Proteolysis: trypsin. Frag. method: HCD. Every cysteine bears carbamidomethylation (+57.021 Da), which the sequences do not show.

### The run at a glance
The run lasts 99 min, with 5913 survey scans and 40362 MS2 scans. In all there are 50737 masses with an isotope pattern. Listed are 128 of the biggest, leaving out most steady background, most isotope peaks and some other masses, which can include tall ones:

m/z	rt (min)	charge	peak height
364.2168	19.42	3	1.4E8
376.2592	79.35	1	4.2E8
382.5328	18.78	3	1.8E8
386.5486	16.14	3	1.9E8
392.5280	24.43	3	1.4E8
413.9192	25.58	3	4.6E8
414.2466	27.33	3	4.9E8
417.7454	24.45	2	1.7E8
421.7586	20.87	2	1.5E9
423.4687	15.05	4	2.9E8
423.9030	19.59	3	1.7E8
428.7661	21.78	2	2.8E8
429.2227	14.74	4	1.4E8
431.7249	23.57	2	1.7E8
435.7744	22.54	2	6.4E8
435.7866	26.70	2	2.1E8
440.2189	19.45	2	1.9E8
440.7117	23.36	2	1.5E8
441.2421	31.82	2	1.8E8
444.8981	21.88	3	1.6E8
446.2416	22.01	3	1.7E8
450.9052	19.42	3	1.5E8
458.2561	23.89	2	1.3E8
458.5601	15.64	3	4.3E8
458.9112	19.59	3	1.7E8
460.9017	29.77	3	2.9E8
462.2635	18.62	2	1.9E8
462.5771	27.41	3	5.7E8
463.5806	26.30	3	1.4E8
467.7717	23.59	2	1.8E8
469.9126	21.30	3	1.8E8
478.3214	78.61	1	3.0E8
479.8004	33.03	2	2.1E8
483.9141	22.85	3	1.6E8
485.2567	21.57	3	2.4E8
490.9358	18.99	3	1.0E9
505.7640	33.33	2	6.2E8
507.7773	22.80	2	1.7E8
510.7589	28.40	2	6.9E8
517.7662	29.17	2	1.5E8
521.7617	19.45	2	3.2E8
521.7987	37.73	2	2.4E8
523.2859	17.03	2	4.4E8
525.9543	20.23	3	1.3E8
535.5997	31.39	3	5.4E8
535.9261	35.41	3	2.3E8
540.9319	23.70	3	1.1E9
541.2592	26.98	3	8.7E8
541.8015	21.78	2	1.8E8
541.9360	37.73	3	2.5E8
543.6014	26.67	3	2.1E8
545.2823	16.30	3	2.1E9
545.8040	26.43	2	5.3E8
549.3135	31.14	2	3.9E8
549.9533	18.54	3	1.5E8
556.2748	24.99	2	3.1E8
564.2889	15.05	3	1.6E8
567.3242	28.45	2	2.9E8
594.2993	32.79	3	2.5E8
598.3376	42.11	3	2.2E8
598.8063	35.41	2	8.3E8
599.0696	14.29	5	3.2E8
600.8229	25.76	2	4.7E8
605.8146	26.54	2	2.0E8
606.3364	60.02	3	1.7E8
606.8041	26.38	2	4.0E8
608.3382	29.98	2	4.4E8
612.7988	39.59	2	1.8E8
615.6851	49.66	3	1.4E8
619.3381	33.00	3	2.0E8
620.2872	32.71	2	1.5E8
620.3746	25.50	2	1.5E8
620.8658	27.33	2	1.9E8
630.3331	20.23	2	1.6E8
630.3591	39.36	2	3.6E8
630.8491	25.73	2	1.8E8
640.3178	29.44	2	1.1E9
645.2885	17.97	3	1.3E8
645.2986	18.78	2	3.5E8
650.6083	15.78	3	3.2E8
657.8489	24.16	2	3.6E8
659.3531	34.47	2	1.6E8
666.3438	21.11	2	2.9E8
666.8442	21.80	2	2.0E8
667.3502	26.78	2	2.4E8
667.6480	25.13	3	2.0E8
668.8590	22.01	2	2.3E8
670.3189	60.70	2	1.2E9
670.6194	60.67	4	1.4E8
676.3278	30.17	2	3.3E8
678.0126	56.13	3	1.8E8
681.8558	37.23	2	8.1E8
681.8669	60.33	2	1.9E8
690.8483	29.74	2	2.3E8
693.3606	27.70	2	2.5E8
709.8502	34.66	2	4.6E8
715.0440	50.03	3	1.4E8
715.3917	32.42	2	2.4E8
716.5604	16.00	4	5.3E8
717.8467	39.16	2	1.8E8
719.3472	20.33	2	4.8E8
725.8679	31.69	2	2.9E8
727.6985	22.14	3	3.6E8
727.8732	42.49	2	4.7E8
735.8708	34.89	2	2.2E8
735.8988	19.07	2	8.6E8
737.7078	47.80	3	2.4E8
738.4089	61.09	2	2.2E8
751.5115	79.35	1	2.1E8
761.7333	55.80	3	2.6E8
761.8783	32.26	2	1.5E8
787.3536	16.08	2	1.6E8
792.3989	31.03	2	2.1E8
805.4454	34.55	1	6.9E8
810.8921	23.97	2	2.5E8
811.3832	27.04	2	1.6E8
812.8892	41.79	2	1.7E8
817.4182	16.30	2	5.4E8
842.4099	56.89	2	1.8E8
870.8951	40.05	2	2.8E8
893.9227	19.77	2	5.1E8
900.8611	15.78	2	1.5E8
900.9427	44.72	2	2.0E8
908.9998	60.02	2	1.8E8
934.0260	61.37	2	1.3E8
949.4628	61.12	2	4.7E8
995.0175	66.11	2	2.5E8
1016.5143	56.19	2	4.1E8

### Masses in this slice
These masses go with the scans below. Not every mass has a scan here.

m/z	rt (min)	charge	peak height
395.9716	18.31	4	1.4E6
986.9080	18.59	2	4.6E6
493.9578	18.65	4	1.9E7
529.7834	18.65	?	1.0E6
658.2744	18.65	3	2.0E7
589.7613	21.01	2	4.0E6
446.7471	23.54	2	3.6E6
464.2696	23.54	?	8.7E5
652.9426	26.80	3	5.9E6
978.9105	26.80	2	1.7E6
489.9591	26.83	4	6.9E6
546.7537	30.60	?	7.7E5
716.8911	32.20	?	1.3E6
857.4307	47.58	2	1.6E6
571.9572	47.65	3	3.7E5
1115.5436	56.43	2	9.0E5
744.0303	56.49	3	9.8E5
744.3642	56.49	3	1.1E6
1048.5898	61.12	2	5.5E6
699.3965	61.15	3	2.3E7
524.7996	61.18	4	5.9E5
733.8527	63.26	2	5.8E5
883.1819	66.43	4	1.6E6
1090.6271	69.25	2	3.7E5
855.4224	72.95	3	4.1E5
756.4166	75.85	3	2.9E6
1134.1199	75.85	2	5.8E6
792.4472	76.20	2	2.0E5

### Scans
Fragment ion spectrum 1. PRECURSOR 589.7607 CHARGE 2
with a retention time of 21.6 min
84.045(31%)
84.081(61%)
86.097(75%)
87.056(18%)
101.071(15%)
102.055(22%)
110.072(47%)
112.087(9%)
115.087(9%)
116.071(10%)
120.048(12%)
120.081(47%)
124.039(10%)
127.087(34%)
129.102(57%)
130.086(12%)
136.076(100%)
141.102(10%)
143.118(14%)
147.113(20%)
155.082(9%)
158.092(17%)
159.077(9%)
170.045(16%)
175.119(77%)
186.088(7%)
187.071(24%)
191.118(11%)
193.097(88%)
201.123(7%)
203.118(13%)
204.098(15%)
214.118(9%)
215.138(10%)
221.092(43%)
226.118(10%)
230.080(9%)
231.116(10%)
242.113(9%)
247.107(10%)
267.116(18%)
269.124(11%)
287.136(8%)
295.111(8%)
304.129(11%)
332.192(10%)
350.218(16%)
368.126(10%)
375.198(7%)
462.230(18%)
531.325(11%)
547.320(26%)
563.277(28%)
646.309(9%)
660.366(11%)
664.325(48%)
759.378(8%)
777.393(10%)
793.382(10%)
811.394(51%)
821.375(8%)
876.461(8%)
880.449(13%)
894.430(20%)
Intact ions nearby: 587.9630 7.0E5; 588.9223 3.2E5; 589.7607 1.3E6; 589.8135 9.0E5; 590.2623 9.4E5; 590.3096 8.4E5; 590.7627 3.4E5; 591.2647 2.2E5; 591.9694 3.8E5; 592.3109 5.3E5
Leading candidate: GYM[Oxidation]FTTSAER (99%)
Fragment assignments: 136.076 Y immonium, 193.097 a2, 175.119 y1, 811.394 y7, 664.325 y6, 120.081 F immonium, 221.092 b2, 84.045 E-H2O immonium, 563.277 y5, 102.055 E immonium, 894.430 y8-CH4SO, 462.230 y4, 267.116 internal-M[Oxidation]F-CO, 158.092 y1-NH3, 304.129 b3-CH4SO, 368.126 b3, 793.382 y7-H2O, 112.087 R-NH3 immonium, 646.309 y6-H2O, 159.077 internal-SA, 287.136 y2-NH3, 295.111 internal-M[Oxidation]F, 375.198 y3

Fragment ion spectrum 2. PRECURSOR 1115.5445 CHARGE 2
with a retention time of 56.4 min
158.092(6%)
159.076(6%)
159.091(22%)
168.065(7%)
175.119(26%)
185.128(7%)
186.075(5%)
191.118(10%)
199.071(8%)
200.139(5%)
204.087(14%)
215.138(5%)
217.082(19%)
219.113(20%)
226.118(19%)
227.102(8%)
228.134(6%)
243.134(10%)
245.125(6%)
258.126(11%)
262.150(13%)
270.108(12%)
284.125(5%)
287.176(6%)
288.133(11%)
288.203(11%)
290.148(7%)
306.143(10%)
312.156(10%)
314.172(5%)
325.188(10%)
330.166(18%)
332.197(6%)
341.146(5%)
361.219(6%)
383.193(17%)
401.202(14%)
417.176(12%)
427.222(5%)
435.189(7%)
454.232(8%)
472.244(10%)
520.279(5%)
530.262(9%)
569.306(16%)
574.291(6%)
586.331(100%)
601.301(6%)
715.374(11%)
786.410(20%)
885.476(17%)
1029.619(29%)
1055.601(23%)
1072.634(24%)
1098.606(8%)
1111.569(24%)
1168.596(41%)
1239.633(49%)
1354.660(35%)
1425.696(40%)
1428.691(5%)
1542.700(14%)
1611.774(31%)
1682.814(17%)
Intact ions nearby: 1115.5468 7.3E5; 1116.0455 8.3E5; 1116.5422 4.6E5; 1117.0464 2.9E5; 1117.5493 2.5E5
Leading candidate: FASELAWADAGPEVAEPQVSR (99%)
Fragment assignments: 586.331 y5, 1239.633 y12, 1168.596 y11, 1425.696 y14, 1354.660 y13, 1611.774 y15, 175.119 y1, 1111.569 y10, 159.091 W immonium, 786.410 y7, 219.113 b2, 217.082 internal-SE, 226.118 internal-PQ, 330.166 internal-SEL, 383.193 internal-GPEV, 1682.814 y16, 885.476 y8, 569.306 y5-NH3, 401.202 internal-ASEL, 262.150 y2, 417.176 b4-H2O, 715.374 y6, 288.133 b3-H2O, 312.156 internal-SEL-H2O, 325.188 internal-PQV, 306.143 b3, 191.118 a2, 243.134 internal-EL, 530.262 b5-H2O, 454.232 internal-EPQV, 227.102 internal-PE, 199.071 internal-SE-H2O, 185.128 internal-LA, 435.189 b4, 158.092 y1-NH3, 228.134 internal-QV, 159.076 internal-AS, 361.219 y3, 601.301 b6-H2O, 245.125 y2-NH3, 314.172 internal-ELA, 215.138 internal-EL-CO, 341.146 internal-DAGP, 284.125 internal-GPE, 200.139 internal-QV-CO

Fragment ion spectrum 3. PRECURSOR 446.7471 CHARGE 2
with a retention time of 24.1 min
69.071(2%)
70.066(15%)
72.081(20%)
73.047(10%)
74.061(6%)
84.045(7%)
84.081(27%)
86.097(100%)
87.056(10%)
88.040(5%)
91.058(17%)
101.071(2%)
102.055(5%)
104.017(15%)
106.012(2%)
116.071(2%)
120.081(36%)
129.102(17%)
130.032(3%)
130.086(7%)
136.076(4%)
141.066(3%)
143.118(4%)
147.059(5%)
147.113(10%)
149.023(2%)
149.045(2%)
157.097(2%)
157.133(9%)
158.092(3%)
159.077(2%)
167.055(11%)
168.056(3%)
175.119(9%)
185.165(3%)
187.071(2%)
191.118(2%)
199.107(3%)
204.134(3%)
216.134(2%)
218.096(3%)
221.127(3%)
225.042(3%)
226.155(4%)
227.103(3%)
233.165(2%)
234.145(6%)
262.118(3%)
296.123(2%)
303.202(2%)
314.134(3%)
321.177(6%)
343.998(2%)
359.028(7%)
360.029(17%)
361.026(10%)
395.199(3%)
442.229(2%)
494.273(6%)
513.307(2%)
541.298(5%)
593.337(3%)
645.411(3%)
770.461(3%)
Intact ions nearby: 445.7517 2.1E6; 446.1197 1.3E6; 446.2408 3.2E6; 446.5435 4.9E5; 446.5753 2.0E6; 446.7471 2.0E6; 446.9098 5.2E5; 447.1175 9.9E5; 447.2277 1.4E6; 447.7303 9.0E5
Leading candidate: ADLVVYGR (98%)
Fragment assignments: 86.097 L/I immonium, 72.081 V immonium, 175.119 y1, 494.273 y4, 88.040 D immonium, 136.076 Y immonium, 158.092 y1-NH3, 593.337 y5, 395.199 y3, 187.071 b2, 159.077 a2

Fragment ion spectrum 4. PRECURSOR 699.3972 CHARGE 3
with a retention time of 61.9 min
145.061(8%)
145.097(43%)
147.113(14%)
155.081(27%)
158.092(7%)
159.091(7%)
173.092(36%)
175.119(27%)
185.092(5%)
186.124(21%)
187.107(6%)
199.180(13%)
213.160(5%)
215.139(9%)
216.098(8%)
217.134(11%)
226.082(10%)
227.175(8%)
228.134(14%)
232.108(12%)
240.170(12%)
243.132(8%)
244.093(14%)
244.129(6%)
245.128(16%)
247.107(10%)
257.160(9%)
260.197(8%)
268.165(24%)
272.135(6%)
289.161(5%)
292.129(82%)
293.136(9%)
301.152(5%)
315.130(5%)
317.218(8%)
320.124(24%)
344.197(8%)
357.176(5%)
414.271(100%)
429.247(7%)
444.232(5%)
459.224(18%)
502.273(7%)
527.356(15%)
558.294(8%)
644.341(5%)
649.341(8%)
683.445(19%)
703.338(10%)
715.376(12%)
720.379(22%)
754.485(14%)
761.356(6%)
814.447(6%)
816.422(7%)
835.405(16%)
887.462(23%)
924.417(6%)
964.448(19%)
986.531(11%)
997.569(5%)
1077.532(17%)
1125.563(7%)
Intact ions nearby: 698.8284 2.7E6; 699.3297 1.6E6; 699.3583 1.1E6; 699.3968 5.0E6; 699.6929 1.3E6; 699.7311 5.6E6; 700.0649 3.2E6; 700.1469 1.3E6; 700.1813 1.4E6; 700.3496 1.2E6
Leading candidate: TAAGKPFVDVLNEAGVLPGIK (99%)
Fragment assignments: 414.271 y4, 145.097 a2, 173.092 b2, 155.081 b2-H2O, 268.165 internal-LPG, 887.462 b9, 683.445 y7, 459.224 internal-PFVD, 527.356 y5, 147.113 y1, 754.485 y8, 228.134 internal-AGV, 986.531 b10, 257.160 internal-AGK, 317.218 y3, 344.197 internal-PFV, 558.294 internal-PFVDV, 260.197 y2, 429.247 b5, 244.129 b3, 997.569 y10, 444.232 b9 2+, 301.152 b4, 315.130 internal-NEA, 357.176 internal-LNE

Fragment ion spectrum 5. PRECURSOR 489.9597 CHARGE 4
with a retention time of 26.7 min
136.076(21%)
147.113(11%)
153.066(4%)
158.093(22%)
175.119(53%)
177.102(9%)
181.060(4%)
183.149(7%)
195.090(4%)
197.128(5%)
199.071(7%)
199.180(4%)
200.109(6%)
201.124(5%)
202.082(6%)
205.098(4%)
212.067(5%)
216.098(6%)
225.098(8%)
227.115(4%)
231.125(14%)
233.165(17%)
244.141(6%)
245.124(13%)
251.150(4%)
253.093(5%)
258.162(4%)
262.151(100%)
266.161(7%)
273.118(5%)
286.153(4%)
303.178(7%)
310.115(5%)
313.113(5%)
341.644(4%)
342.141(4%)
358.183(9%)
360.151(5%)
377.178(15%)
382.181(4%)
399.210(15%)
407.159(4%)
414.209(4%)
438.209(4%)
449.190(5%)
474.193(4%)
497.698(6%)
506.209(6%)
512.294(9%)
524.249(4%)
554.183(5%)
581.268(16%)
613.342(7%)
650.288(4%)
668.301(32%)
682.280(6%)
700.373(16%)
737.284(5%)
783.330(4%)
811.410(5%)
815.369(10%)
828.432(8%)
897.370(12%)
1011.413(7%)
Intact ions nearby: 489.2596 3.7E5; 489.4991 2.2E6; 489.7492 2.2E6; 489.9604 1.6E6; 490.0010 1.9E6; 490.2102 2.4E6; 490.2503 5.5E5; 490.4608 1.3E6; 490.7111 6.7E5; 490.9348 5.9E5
Leading candidate: KHGDEDTNNMFSGFDSR (99%)
Fragment assignments: 262.151 y2, 175.119 y1, 668.301 y6, 158.093 y1-NH3, 581.268 y5, 377.178 y3, 245.124 y2-NH3, 897.370 b8, 815.369 y7, 177.102 internal-GF-CO, 266.161 b2, 1011.413 b9, 216.098 internal-TN, 682.280 b6, 497.698 b9-NH3 2+, 244.141 y2-H2O, 506.209 b9 2+, 360.151 y3-NH3, 310.115 internal-HGD, 449.190 b8 2+, 438.209 b4, 524.249 y4, 783.330 b7, 205.098 internal-GF, 341.644 b6 2+, 407.159 internal-SGFD, 195.090 internal-HG, 650.288 y6-H2O

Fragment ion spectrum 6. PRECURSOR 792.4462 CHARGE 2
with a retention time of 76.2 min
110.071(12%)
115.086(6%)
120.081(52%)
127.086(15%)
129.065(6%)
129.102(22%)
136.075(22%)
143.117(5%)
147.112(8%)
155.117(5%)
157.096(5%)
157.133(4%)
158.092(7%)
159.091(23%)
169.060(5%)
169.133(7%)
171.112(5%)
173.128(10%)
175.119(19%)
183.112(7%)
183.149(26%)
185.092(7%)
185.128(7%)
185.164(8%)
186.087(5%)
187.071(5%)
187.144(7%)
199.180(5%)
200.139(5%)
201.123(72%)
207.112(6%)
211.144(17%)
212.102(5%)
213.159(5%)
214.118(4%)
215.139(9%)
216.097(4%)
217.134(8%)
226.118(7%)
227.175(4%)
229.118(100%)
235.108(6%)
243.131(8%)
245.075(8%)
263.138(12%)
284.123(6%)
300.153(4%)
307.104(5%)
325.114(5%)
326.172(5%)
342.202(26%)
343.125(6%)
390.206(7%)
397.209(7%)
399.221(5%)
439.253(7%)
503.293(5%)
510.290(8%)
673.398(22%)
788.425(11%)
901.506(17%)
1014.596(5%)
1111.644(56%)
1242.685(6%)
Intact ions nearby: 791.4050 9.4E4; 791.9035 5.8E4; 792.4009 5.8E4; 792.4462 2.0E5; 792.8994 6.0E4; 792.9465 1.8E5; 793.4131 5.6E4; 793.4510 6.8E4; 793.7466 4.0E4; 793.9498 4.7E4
Leading candidate: DILMPIIDAVLTGGR (99%)
Fragment assignments: 229.118 b2, 201.123 a2, 1111.644 y11, 342.202 b3, 183.149 internal-PI-CO, 673.398 y7, 175.119 y1, 211.144 internal-PI, 901.506 y9, 788.425 y8, 215.139 internal-LT, 185.164 internal-VL-CO, 510.290 internal-PIIDA, 187.144 internal-LT-CO, 390.206 y4, 158.092 y1-NH3, 439.253 internal-PIID, 1242.685 y12, 143.117 internal-AV-CO, 1014.596 y10, 199.180 internal-IL-CO, 171.112 internal-AV, 187.071 internal-DA, 503.293 y5, 399.221 internal-IDAV, 213.159 internal-VL, 216.097 internal-TGG, 300.153 internal-IDA, 227.175 internal-IL

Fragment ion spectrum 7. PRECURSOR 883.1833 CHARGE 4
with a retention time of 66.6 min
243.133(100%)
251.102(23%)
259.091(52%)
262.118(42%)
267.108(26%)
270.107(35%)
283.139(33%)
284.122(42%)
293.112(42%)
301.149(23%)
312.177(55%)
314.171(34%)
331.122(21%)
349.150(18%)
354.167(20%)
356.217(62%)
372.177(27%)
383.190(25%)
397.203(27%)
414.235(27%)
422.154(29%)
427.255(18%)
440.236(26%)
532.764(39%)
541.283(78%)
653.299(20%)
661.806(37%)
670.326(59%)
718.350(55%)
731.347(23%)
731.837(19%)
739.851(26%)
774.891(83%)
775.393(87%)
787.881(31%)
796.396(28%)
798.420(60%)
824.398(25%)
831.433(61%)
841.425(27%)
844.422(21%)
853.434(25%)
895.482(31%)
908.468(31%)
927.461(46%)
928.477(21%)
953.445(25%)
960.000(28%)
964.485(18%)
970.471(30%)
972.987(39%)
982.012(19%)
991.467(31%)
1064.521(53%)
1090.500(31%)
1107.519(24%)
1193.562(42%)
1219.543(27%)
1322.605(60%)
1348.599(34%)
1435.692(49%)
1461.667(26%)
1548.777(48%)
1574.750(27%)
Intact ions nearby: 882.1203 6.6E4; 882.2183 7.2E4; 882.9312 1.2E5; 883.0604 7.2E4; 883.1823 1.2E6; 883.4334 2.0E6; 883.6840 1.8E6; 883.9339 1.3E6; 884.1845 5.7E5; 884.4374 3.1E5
Leading candidate: N[Deamidated]ILEAAFNTDYEEIEKVLLEEHEKETQHR at M+1 (50%) / NILEAAFN[Deamidated]TDYEEIEKVLLEEHEKETQHR at M+1 (35%)
Fragment assignments (first sequence): 775.393 y12 2+ M+1, 774.891 y12 2+, 541.283 y4, 356.217 internal-ILE, 1322.605 y10, 798.420 y6, 670.326 y5, 718.350 y11 2+, 312.177 y2, 1064.521 y8, 1435.692 y11, 1548.777 y12, 927.461 y7, 1193.562 y9, 532.764 y8 2+, 661.806 y10 2+, 314.171 internal-LEA, 1090.500 b10, 422.154 internal-YEE, 372.177 internal-EEI, 440.236 y3, 331.122 internal-NTD, 653.299 y5-NH3, 354.167 internal-EEI-H2O, 427.255 internal-ILEA

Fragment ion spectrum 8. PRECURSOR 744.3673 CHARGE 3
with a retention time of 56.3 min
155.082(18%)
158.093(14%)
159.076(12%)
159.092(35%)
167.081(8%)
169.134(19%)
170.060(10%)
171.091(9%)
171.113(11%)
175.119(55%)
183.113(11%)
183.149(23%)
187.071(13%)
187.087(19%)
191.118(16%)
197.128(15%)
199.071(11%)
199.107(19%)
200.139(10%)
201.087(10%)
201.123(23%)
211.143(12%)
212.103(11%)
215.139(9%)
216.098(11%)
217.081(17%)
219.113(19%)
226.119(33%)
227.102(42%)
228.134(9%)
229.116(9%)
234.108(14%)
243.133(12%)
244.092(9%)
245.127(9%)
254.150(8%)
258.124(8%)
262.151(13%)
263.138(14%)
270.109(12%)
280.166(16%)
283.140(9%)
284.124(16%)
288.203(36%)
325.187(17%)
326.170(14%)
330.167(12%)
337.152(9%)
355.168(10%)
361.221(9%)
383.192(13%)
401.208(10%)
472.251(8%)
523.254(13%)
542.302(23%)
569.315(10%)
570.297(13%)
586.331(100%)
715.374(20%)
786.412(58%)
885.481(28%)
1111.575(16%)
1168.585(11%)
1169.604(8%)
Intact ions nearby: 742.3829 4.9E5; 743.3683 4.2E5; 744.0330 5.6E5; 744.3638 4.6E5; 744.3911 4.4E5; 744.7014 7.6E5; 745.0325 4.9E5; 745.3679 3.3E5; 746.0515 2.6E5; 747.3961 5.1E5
Leading candidate: FASELAWADAGPEVAEPQVSR at M+1 (99%)
Fragment assignments: 586.331 y5, 786.412 y7, 175.119 y1, 159.092 W immonium, 226.119 internal-AGP, 885.481 y8, 715.374 y6, 219.113 b2, 325.187 internal-PQV, 284.124 internal-GPE, 1111.575 y10, 191.118 a2, 326.170 internal-PEV, 158.093 y1-NH3, 262.151 y2, 383.192 internal-GPEV, 330.167 internal-SEL, 361.221 y3, 245.127 y2-NH3, 244.092 internal-DAG, 472.251 y4-NH3

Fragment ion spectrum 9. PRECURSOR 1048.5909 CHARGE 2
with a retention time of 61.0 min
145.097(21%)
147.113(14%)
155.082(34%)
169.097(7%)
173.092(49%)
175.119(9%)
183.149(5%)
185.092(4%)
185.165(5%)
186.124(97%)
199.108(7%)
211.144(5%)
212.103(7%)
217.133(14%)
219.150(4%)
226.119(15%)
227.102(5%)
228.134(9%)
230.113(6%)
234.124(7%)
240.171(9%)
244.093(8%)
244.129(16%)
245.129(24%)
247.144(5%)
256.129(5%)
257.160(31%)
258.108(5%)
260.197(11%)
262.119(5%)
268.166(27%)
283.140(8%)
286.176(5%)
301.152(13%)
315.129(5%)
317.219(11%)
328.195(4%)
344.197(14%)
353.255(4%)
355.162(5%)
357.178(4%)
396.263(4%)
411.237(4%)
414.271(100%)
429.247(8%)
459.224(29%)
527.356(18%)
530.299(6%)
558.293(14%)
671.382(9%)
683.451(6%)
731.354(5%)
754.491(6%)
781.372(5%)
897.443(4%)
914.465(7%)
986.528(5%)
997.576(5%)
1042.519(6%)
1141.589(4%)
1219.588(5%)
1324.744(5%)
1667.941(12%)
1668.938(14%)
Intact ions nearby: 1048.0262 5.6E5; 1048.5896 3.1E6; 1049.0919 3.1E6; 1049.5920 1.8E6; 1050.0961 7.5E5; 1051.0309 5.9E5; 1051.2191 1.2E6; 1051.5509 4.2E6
Same neutral mass as scan 4, at another charge. The peaks in common include that scan's y1, y2, y3, y4, y5, y7, y8 and y10.
Leading candidate: TAAGKPFVDVLNEAGVLPGIK (99%)
Fragment assignments: 414.271 y4, 186.124 internal-GK, 173.092 b2, 155.082 b2-H2O, 257.160 internal-AGK, 459.224 internal-PFVD, 268.166 internal-LPG, 245.129 internal-PF, 145.097 a2, 527.356 y5, 244.129 b3, 226.119 b3-H2O, 217.133 internal-PF-CO, 558.293 internal-PFVDV, 1668.938 y16 M+1, 344.197 internal-PFV, 147.113 y1, 301.152 b4, 1667.941 y16, 260.197 y2, 317.219 y3, 228.134 internal-LN, 671.382 internal-PFVDVL, 244.093 internal-NE, 429.247 b5, 283.140 b4-H2O, 683.451 y7, 754.491 y8, 986.528 b10, 1324.744 y13, 211.144 internal-LP, 997.576 y10, 258.108 internal-EAG, 183.149 internal-LP-CO, 247.144 internal-FV, 315.129 internal-NEA, 357.178 internal-LNE, 396.263 y4-H2O, 411.237 b5-H2O, 219.150 internal-FV-CO

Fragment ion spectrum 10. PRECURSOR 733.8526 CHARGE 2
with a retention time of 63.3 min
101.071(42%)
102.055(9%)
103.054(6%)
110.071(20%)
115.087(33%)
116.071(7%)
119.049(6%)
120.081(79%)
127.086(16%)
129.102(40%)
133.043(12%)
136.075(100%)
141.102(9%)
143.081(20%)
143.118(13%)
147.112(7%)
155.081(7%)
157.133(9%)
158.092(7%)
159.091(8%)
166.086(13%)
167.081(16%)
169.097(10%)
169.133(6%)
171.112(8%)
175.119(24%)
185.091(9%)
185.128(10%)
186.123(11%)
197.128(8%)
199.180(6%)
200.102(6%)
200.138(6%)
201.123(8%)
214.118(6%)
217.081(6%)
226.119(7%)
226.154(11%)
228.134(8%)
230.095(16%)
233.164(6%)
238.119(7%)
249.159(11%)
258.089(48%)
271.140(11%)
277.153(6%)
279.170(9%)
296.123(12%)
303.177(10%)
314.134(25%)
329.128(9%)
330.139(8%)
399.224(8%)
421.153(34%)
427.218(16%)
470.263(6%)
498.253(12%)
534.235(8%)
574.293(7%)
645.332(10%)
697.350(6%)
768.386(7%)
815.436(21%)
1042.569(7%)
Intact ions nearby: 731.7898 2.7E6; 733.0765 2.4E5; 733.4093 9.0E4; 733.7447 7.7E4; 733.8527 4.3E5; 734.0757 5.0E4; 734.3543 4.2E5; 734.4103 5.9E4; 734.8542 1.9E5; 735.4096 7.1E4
Leading candidate: AAQPSEIAPCYLF (75%) / other (25%)
Fragment assignments: 136.075 Y immonium, 120.081 F immonium, 101.071 Q immonium, 421.153 internal-PCY, 115.087 a2, 314.134 internal-PSE, 143.081 b2, 427.218 internal-PSEI, 166.086 y1, 498.253 internal-PSEIA, 296.123 internal-PSE-H2O, 133.043 C(cam) immonium, 271.140 b3, 102.055 E immonium, 279.170 y2, 329.128 internal-APC, 534.235 internal-PCYL, 768.386 b8, 697.350 b7

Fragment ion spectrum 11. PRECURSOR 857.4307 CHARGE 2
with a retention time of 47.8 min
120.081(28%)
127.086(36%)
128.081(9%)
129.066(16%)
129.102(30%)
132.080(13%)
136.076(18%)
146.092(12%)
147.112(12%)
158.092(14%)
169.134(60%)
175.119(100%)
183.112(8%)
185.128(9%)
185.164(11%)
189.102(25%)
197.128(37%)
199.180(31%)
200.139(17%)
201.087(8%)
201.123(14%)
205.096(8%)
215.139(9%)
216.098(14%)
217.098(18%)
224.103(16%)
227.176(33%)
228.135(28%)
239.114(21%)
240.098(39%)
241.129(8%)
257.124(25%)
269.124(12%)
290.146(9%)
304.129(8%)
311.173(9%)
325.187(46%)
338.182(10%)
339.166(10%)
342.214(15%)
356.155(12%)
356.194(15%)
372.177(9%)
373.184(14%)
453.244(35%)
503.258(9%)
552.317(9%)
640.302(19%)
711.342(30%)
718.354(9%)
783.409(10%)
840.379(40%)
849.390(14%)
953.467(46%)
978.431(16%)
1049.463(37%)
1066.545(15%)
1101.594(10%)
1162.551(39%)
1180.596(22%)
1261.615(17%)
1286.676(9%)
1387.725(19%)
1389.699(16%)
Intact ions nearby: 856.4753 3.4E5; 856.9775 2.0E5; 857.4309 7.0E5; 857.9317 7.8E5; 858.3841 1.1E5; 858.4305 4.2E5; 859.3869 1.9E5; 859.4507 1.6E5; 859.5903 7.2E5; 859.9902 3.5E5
Leading candidate: PVQQVIAEMTNGGVDR (90%) / PVQQVLAEMTNGGVDR (5%)
The I/L forms fit the peaks equally well.
Fragment assignments (first sequence): 175.119 y1, 169.134 a2, 325.187 b3, 1162.551 y11, 1049.463 y10, 197.128 b2, 453.244 b4, 1261.615 y12, 978.431 y9, 356.194 internal-VQQ, 158.092 y1-NH3, 849.390 y8, 290.146 y2, 718.354 y7, 503.258 y5, 552.317 b5

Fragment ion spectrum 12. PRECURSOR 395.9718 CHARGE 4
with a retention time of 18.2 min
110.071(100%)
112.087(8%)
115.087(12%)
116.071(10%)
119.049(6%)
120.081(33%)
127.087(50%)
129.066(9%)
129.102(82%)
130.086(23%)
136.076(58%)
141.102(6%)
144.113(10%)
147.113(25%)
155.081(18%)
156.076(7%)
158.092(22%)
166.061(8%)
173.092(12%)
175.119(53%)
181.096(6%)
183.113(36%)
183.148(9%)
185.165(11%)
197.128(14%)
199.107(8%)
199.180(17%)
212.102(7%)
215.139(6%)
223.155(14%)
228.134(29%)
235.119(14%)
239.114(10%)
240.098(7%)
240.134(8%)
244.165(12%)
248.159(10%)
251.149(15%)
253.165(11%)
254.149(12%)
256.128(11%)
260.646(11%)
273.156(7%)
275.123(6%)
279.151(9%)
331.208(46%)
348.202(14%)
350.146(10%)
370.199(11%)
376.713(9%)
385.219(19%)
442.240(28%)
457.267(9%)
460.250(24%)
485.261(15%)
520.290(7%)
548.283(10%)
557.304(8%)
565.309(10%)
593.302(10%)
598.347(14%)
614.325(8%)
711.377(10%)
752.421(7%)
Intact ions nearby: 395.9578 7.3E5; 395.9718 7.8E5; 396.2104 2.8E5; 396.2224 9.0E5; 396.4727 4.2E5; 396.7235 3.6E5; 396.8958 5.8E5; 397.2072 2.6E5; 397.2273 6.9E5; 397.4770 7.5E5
Leading candidate: K[Carbamyl]TPIHHIPGPEGVR (45%) / [Carbamyl]-KTPIHHIPGPEGVR (35%) / other (20%)
The site of the modification is ambiguous.
Fragment assignments (first sequence): 110.071 H immonium, 175.119 y1, 331.208 y3, 442.240 y4-H2O, 460.250 y4, 158.092 y1-NH3, 485.261 internal-PIHH, 348.202 internal-PIH, 598.347 internal-PIHHI, 256.128 b2-NH3, 370.199 b6-H2O 2+, 711.377 y7, 144.113 a1, 279.151 y5 2+, 112.087 R-NH3 immonium, 614.325 y6, 557.304 y5, 273.156 b2

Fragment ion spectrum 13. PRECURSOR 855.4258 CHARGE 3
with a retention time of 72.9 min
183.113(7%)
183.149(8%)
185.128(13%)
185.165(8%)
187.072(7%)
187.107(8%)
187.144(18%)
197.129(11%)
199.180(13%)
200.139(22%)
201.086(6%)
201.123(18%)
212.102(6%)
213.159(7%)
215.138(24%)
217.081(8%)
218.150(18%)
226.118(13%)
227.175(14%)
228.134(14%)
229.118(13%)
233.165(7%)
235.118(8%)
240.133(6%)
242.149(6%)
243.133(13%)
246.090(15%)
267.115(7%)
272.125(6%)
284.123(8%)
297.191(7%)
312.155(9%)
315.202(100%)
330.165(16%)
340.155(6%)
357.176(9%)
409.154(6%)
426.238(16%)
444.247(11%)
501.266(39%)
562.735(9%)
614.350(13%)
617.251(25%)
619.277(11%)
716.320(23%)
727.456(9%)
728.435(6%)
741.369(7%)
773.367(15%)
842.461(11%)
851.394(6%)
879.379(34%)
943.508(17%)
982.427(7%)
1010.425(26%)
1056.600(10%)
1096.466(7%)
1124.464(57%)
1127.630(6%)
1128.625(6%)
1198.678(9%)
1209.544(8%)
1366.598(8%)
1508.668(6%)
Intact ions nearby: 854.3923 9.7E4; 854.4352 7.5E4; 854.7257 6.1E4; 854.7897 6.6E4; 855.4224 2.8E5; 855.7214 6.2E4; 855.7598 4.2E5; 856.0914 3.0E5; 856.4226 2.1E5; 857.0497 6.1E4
Leading candidate: TDREDVYMNIEAALTDLIGEPAK (99%)
Fragment assignments: 315.202 y3, 1124.464 b9, 501.266 y5, 879.379 b7, 1010.425 b8, 617.251 b5, 215.138 internal-LT, 716.320 b6, 200.139 y2-H2O, 187.144 internal-LT-CO, 201.123 y2-NH3, 218.150 y2, 943.508 y9, 426.238 y4-H2O, 330.165 internal-LTD, 246.090 internal-MN, 227.175 internal-LI, 228.134 internal-NI, 185.128 internal-AL, 229.118 internal-DL, 243.133 internal-IE, 614.350 y6, 199.180 internal-LI-CO, 444.247 y4, 619.277 b10 2+, 197.129 internal-LT-H2O, 842.461 y8, 1056.600 y10, 312.155 internal-LTD-H2O, 562.735 b9 2+, 357.176 internal-NIE, 284.123 internal-GEP, 217.081 b2, 1366.598 b11, 187.072 internal-GE, 297.191 y3-H2O, 982.427 a8, 1096.466 a9, 409.154 internal-YMN, 1508.668 b13, 1128.625 y11 M+1, 201.086 internal-EA, 1127.630 y11, 272.125 internal-EAA

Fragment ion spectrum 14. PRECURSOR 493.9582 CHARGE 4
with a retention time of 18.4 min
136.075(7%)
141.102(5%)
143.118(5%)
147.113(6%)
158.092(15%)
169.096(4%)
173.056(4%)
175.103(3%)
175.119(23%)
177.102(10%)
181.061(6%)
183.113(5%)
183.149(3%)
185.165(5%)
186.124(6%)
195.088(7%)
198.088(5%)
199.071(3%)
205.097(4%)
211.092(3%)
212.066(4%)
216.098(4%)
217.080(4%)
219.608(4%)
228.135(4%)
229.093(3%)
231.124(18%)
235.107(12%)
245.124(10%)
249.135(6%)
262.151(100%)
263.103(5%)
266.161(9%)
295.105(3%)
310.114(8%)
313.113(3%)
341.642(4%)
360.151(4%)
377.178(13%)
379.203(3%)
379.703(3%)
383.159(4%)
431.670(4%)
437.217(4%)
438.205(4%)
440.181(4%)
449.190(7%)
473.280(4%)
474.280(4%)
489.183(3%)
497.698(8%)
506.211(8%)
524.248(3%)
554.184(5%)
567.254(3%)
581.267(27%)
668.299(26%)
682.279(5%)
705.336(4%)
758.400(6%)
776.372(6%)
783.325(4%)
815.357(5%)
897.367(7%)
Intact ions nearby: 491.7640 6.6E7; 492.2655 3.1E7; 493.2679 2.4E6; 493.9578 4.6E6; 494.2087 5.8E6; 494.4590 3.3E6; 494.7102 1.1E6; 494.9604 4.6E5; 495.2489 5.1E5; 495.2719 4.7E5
Against scan 5, the neutral mass is about 15.99 Da heavier. The peaks in common include that scan's b8 2+, b9 2+, y1, y2, y3, y4, y5 and y6.
Leading candidate: KHGDEDTNNM[Oxidation]FSGFDSR (99%)
Fragment assignments: 262.151 y2, 581.267 y5, 668.299 y6, 175.119 y1, 158.092 y1-NH3, 377.178 y3, 235.107 internal-FS, 245.124 y2-NH3, 177.102 internal-GF-CO, 266.161 b2, 506.211 b9 2+, 310.114 internal-HGD, 497.698 b9-NH3 2+, 897.367 b8, 195.088 internal-HG, 449.190 b8 2+, 249.135 b2-NH3, 682.279 b6, 198.088 internal-TN-H2O, 263.103 internal-FD, 438.205 b4, 341.642 b6 2+, 216.098 internal-TN, 360.151 y3-NH3, 205.097 internal-GF, 219.608 b4 2+, 440.181 b8-H2O 2+, 383.159 b7-H2O 2+, 217.080 internal-DT, 173.056 internal-GD, 783.325 b7, 199.071 internal-DT-H2O, 524.248 y4, 211.092 b4-NH3 2+, 229.093 internal-NN, 567.254 b5

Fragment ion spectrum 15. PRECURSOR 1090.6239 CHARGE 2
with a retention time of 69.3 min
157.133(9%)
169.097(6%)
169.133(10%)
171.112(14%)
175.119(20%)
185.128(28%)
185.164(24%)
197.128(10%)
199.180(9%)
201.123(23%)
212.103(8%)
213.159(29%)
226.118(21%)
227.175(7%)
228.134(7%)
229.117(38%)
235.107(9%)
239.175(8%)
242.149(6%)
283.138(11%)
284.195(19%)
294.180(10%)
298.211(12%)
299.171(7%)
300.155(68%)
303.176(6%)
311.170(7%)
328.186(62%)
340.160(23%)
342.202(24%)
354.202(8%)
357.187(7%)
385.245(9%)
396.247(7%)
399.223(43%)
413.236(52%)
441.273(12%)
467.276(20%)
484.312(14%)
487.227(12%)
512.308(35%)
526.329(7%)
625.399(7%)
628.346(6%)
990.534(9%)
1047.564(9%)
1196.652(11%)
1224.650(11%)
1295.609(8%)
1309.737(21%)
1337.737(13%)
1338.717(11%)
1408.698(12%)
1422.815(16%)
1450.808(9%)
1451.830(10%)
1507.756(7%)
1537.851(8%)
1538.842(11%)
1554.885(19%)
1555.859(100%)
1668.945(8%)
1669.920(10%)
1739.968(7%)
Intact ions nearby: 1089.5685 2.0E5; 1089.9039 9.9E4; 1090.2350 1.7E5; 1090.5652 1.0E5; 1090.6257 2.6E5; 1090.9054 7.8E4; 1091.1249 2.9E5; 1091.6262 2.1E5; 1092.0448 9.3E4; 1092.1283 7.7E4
Leading candidate: VLDLAIPVNRPGQLQSFLLS (30%) / VLDLAIPVNRPGQIQSFLLS (30%) / VLDLALPVNRPGQLQSFLLS (30%)
The I/L forms fit the peaks equally well.
Fragment assignments (first sequence): 1555.859 y14, 300.155 internal-DLA, 328.186 b3, 413.236 internal-LDLA, 512.308 b5, 213.159 b2, 185.164 a2, 342.202 internal-LDL, 201.123 y2-H2O, 484.312 a5, 298.211 internal-LAI, 441.273 b4, 283.138 internal-PGQ, 1538.842 y14-NH3, 1537.851 y14-H2O, 1668.945 y15, 311.170 internal-PVN, 299.171 internal-GQL, 1739.968 y16

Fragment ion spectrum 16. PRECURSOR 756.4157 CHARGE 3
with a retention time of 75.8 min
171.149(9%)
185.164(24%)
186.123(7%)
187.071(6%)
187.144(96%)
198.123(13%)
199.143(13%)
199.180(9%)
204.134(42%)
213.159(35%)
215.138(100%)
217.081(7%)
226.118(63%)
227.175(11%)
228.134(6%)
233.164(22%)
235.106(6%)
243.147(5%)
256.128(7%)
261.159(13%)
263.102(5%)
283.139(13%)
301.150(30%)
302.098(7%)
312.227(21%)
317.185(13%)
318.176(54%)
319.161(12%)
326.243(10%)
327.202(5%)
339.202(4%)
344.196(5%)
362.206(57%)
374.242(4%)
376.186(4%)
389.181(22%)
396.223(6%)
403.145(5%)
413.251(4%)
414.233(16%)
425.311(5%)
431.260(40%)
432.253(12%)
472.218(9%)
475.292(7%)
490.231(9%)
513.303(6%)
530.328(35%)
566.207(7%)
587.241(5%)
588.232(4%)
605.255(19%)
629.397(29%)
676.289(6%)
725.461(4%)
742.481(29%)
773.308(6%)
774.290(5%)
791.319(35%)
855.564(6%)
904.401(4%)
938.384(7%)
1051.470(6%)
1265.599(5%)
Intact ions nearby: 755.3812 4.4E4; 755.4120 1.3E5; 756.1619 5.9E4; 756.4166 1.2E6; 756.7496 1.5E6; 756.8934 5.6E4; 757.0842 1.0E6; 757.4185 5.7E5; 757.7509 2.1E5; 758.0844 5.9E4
Leading candidate: TLFLPQYTDADFILVVLNGK (99%)
Fragment assignments: 215.138 b2, 187.144 a2, 226.118 internal-PQ, 362.206 b3, 318.176 y3, 204.134 y2, 431.260 y4, 213.159 internal-LV, 530.328 y5, 301.150 y3-NH3, 742.481 y7, 629.397 y6, 185.164 internal-LV-CO, 389.181 internal-PQY, 233.164 internal-LF-CO, 312.227 internal-LVV, 605.255 internal-PQYTD, 414.233 y4-NH3, 199.143 internal-VV, 261.159 internal-LF, 198.123 internal-PQ-CO, 227.175 internal-IL, 326.243 internal-ILV, 199.180 internal-IL-CO, 490.231 internal-PQYT, 171.149 internal-VV-CO, 475.292 b4, 302.098 internal-DAD, 217.081 internal-TD, 186.123 y2-H2O, 676.289 internal-PQYTDA, 235.106 internal-DF-CO, 513.303 y5-NH3, 187.071 internal-DA, 228.134 internal-LN, 855.564 y8, 403.145 internal-TDAD, 425.311 internal-ILVV, 263.102 internal-DF, 1265.599 b11, 344.196 b3-H2O, 327.202 internal-VLN, 376.186 internal-DFI, 413.251 y4-H2O, 725.461 y7-NH3, 374.242 internal-LFL, 339.202 internal-LPQ

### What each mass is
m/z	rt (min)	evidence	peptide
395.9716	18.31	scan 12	K[Carbamyl]TPIHHIPGPEGVR (only a guess)
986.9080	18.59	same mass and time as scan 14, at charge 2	KHGDEDTNNM[Oxidation]FSGFDSR
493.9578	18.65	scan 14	KHGDEDTNNM[Oxidation]FSGFDSR
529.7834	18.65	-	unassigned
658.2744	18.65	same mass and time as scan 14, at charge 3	KHGDEDTNNM[Oxidation]FSGFDSR
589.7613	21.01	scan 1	GYM[Oxidation]FTTSAER
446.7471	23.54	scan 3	ADLVVYGR
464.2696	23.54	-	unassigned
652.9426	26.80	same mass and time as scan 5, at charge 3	KHGDEDTNNMFSGFDSR
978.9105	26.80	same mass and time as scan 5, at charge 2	KHGDEDTNNMFSGFDSR
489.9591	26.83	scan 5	KHGDEDTNNMFSGFDSR
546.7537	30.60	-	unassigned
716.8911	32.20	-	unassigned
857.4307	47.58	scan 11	PVQQVIAEMTNGGVDR
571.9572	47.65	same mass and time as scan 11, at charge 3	PVQQVIAEMTNGGVDR
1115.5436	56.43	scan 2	FASELAWADAGPEVAEPQVSR
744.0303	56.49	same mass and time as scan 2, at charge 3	FASELAWADAGPEVAEPQVSR
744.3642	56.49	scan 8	FASELAWADAGPEVAEPQVSR at M+1
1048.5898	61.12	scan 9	TAAGKPFVDVLNEAGVLPGIK
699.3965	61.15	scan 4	TAAGKPFVDVLNEAGVLPGIK
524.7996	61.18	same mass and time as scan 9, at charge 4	TAAGKPFVDVLNEAGVLPGIK
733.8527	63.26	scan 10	AAQPSEIAPCYLF (uncertain)
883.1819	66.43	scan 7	N[Deamidated]ILEAAFNTDYEEIEKVLLEEHEKETQHR at M+1 (uncertain)
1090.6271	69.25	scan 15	VLDLAIPVNRPGQLQSFLLS (I or L uncertain)
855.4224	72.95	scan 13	TDREDVYMNIEAALTDLIGEPAK
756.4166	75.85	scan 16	TLFLPQYTDADFILVVLNGK
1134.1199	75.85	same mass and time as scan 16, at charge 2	TLFLPQYTDADFILVVLNGK
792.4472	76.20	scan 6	DILMPIIDAVLTGGR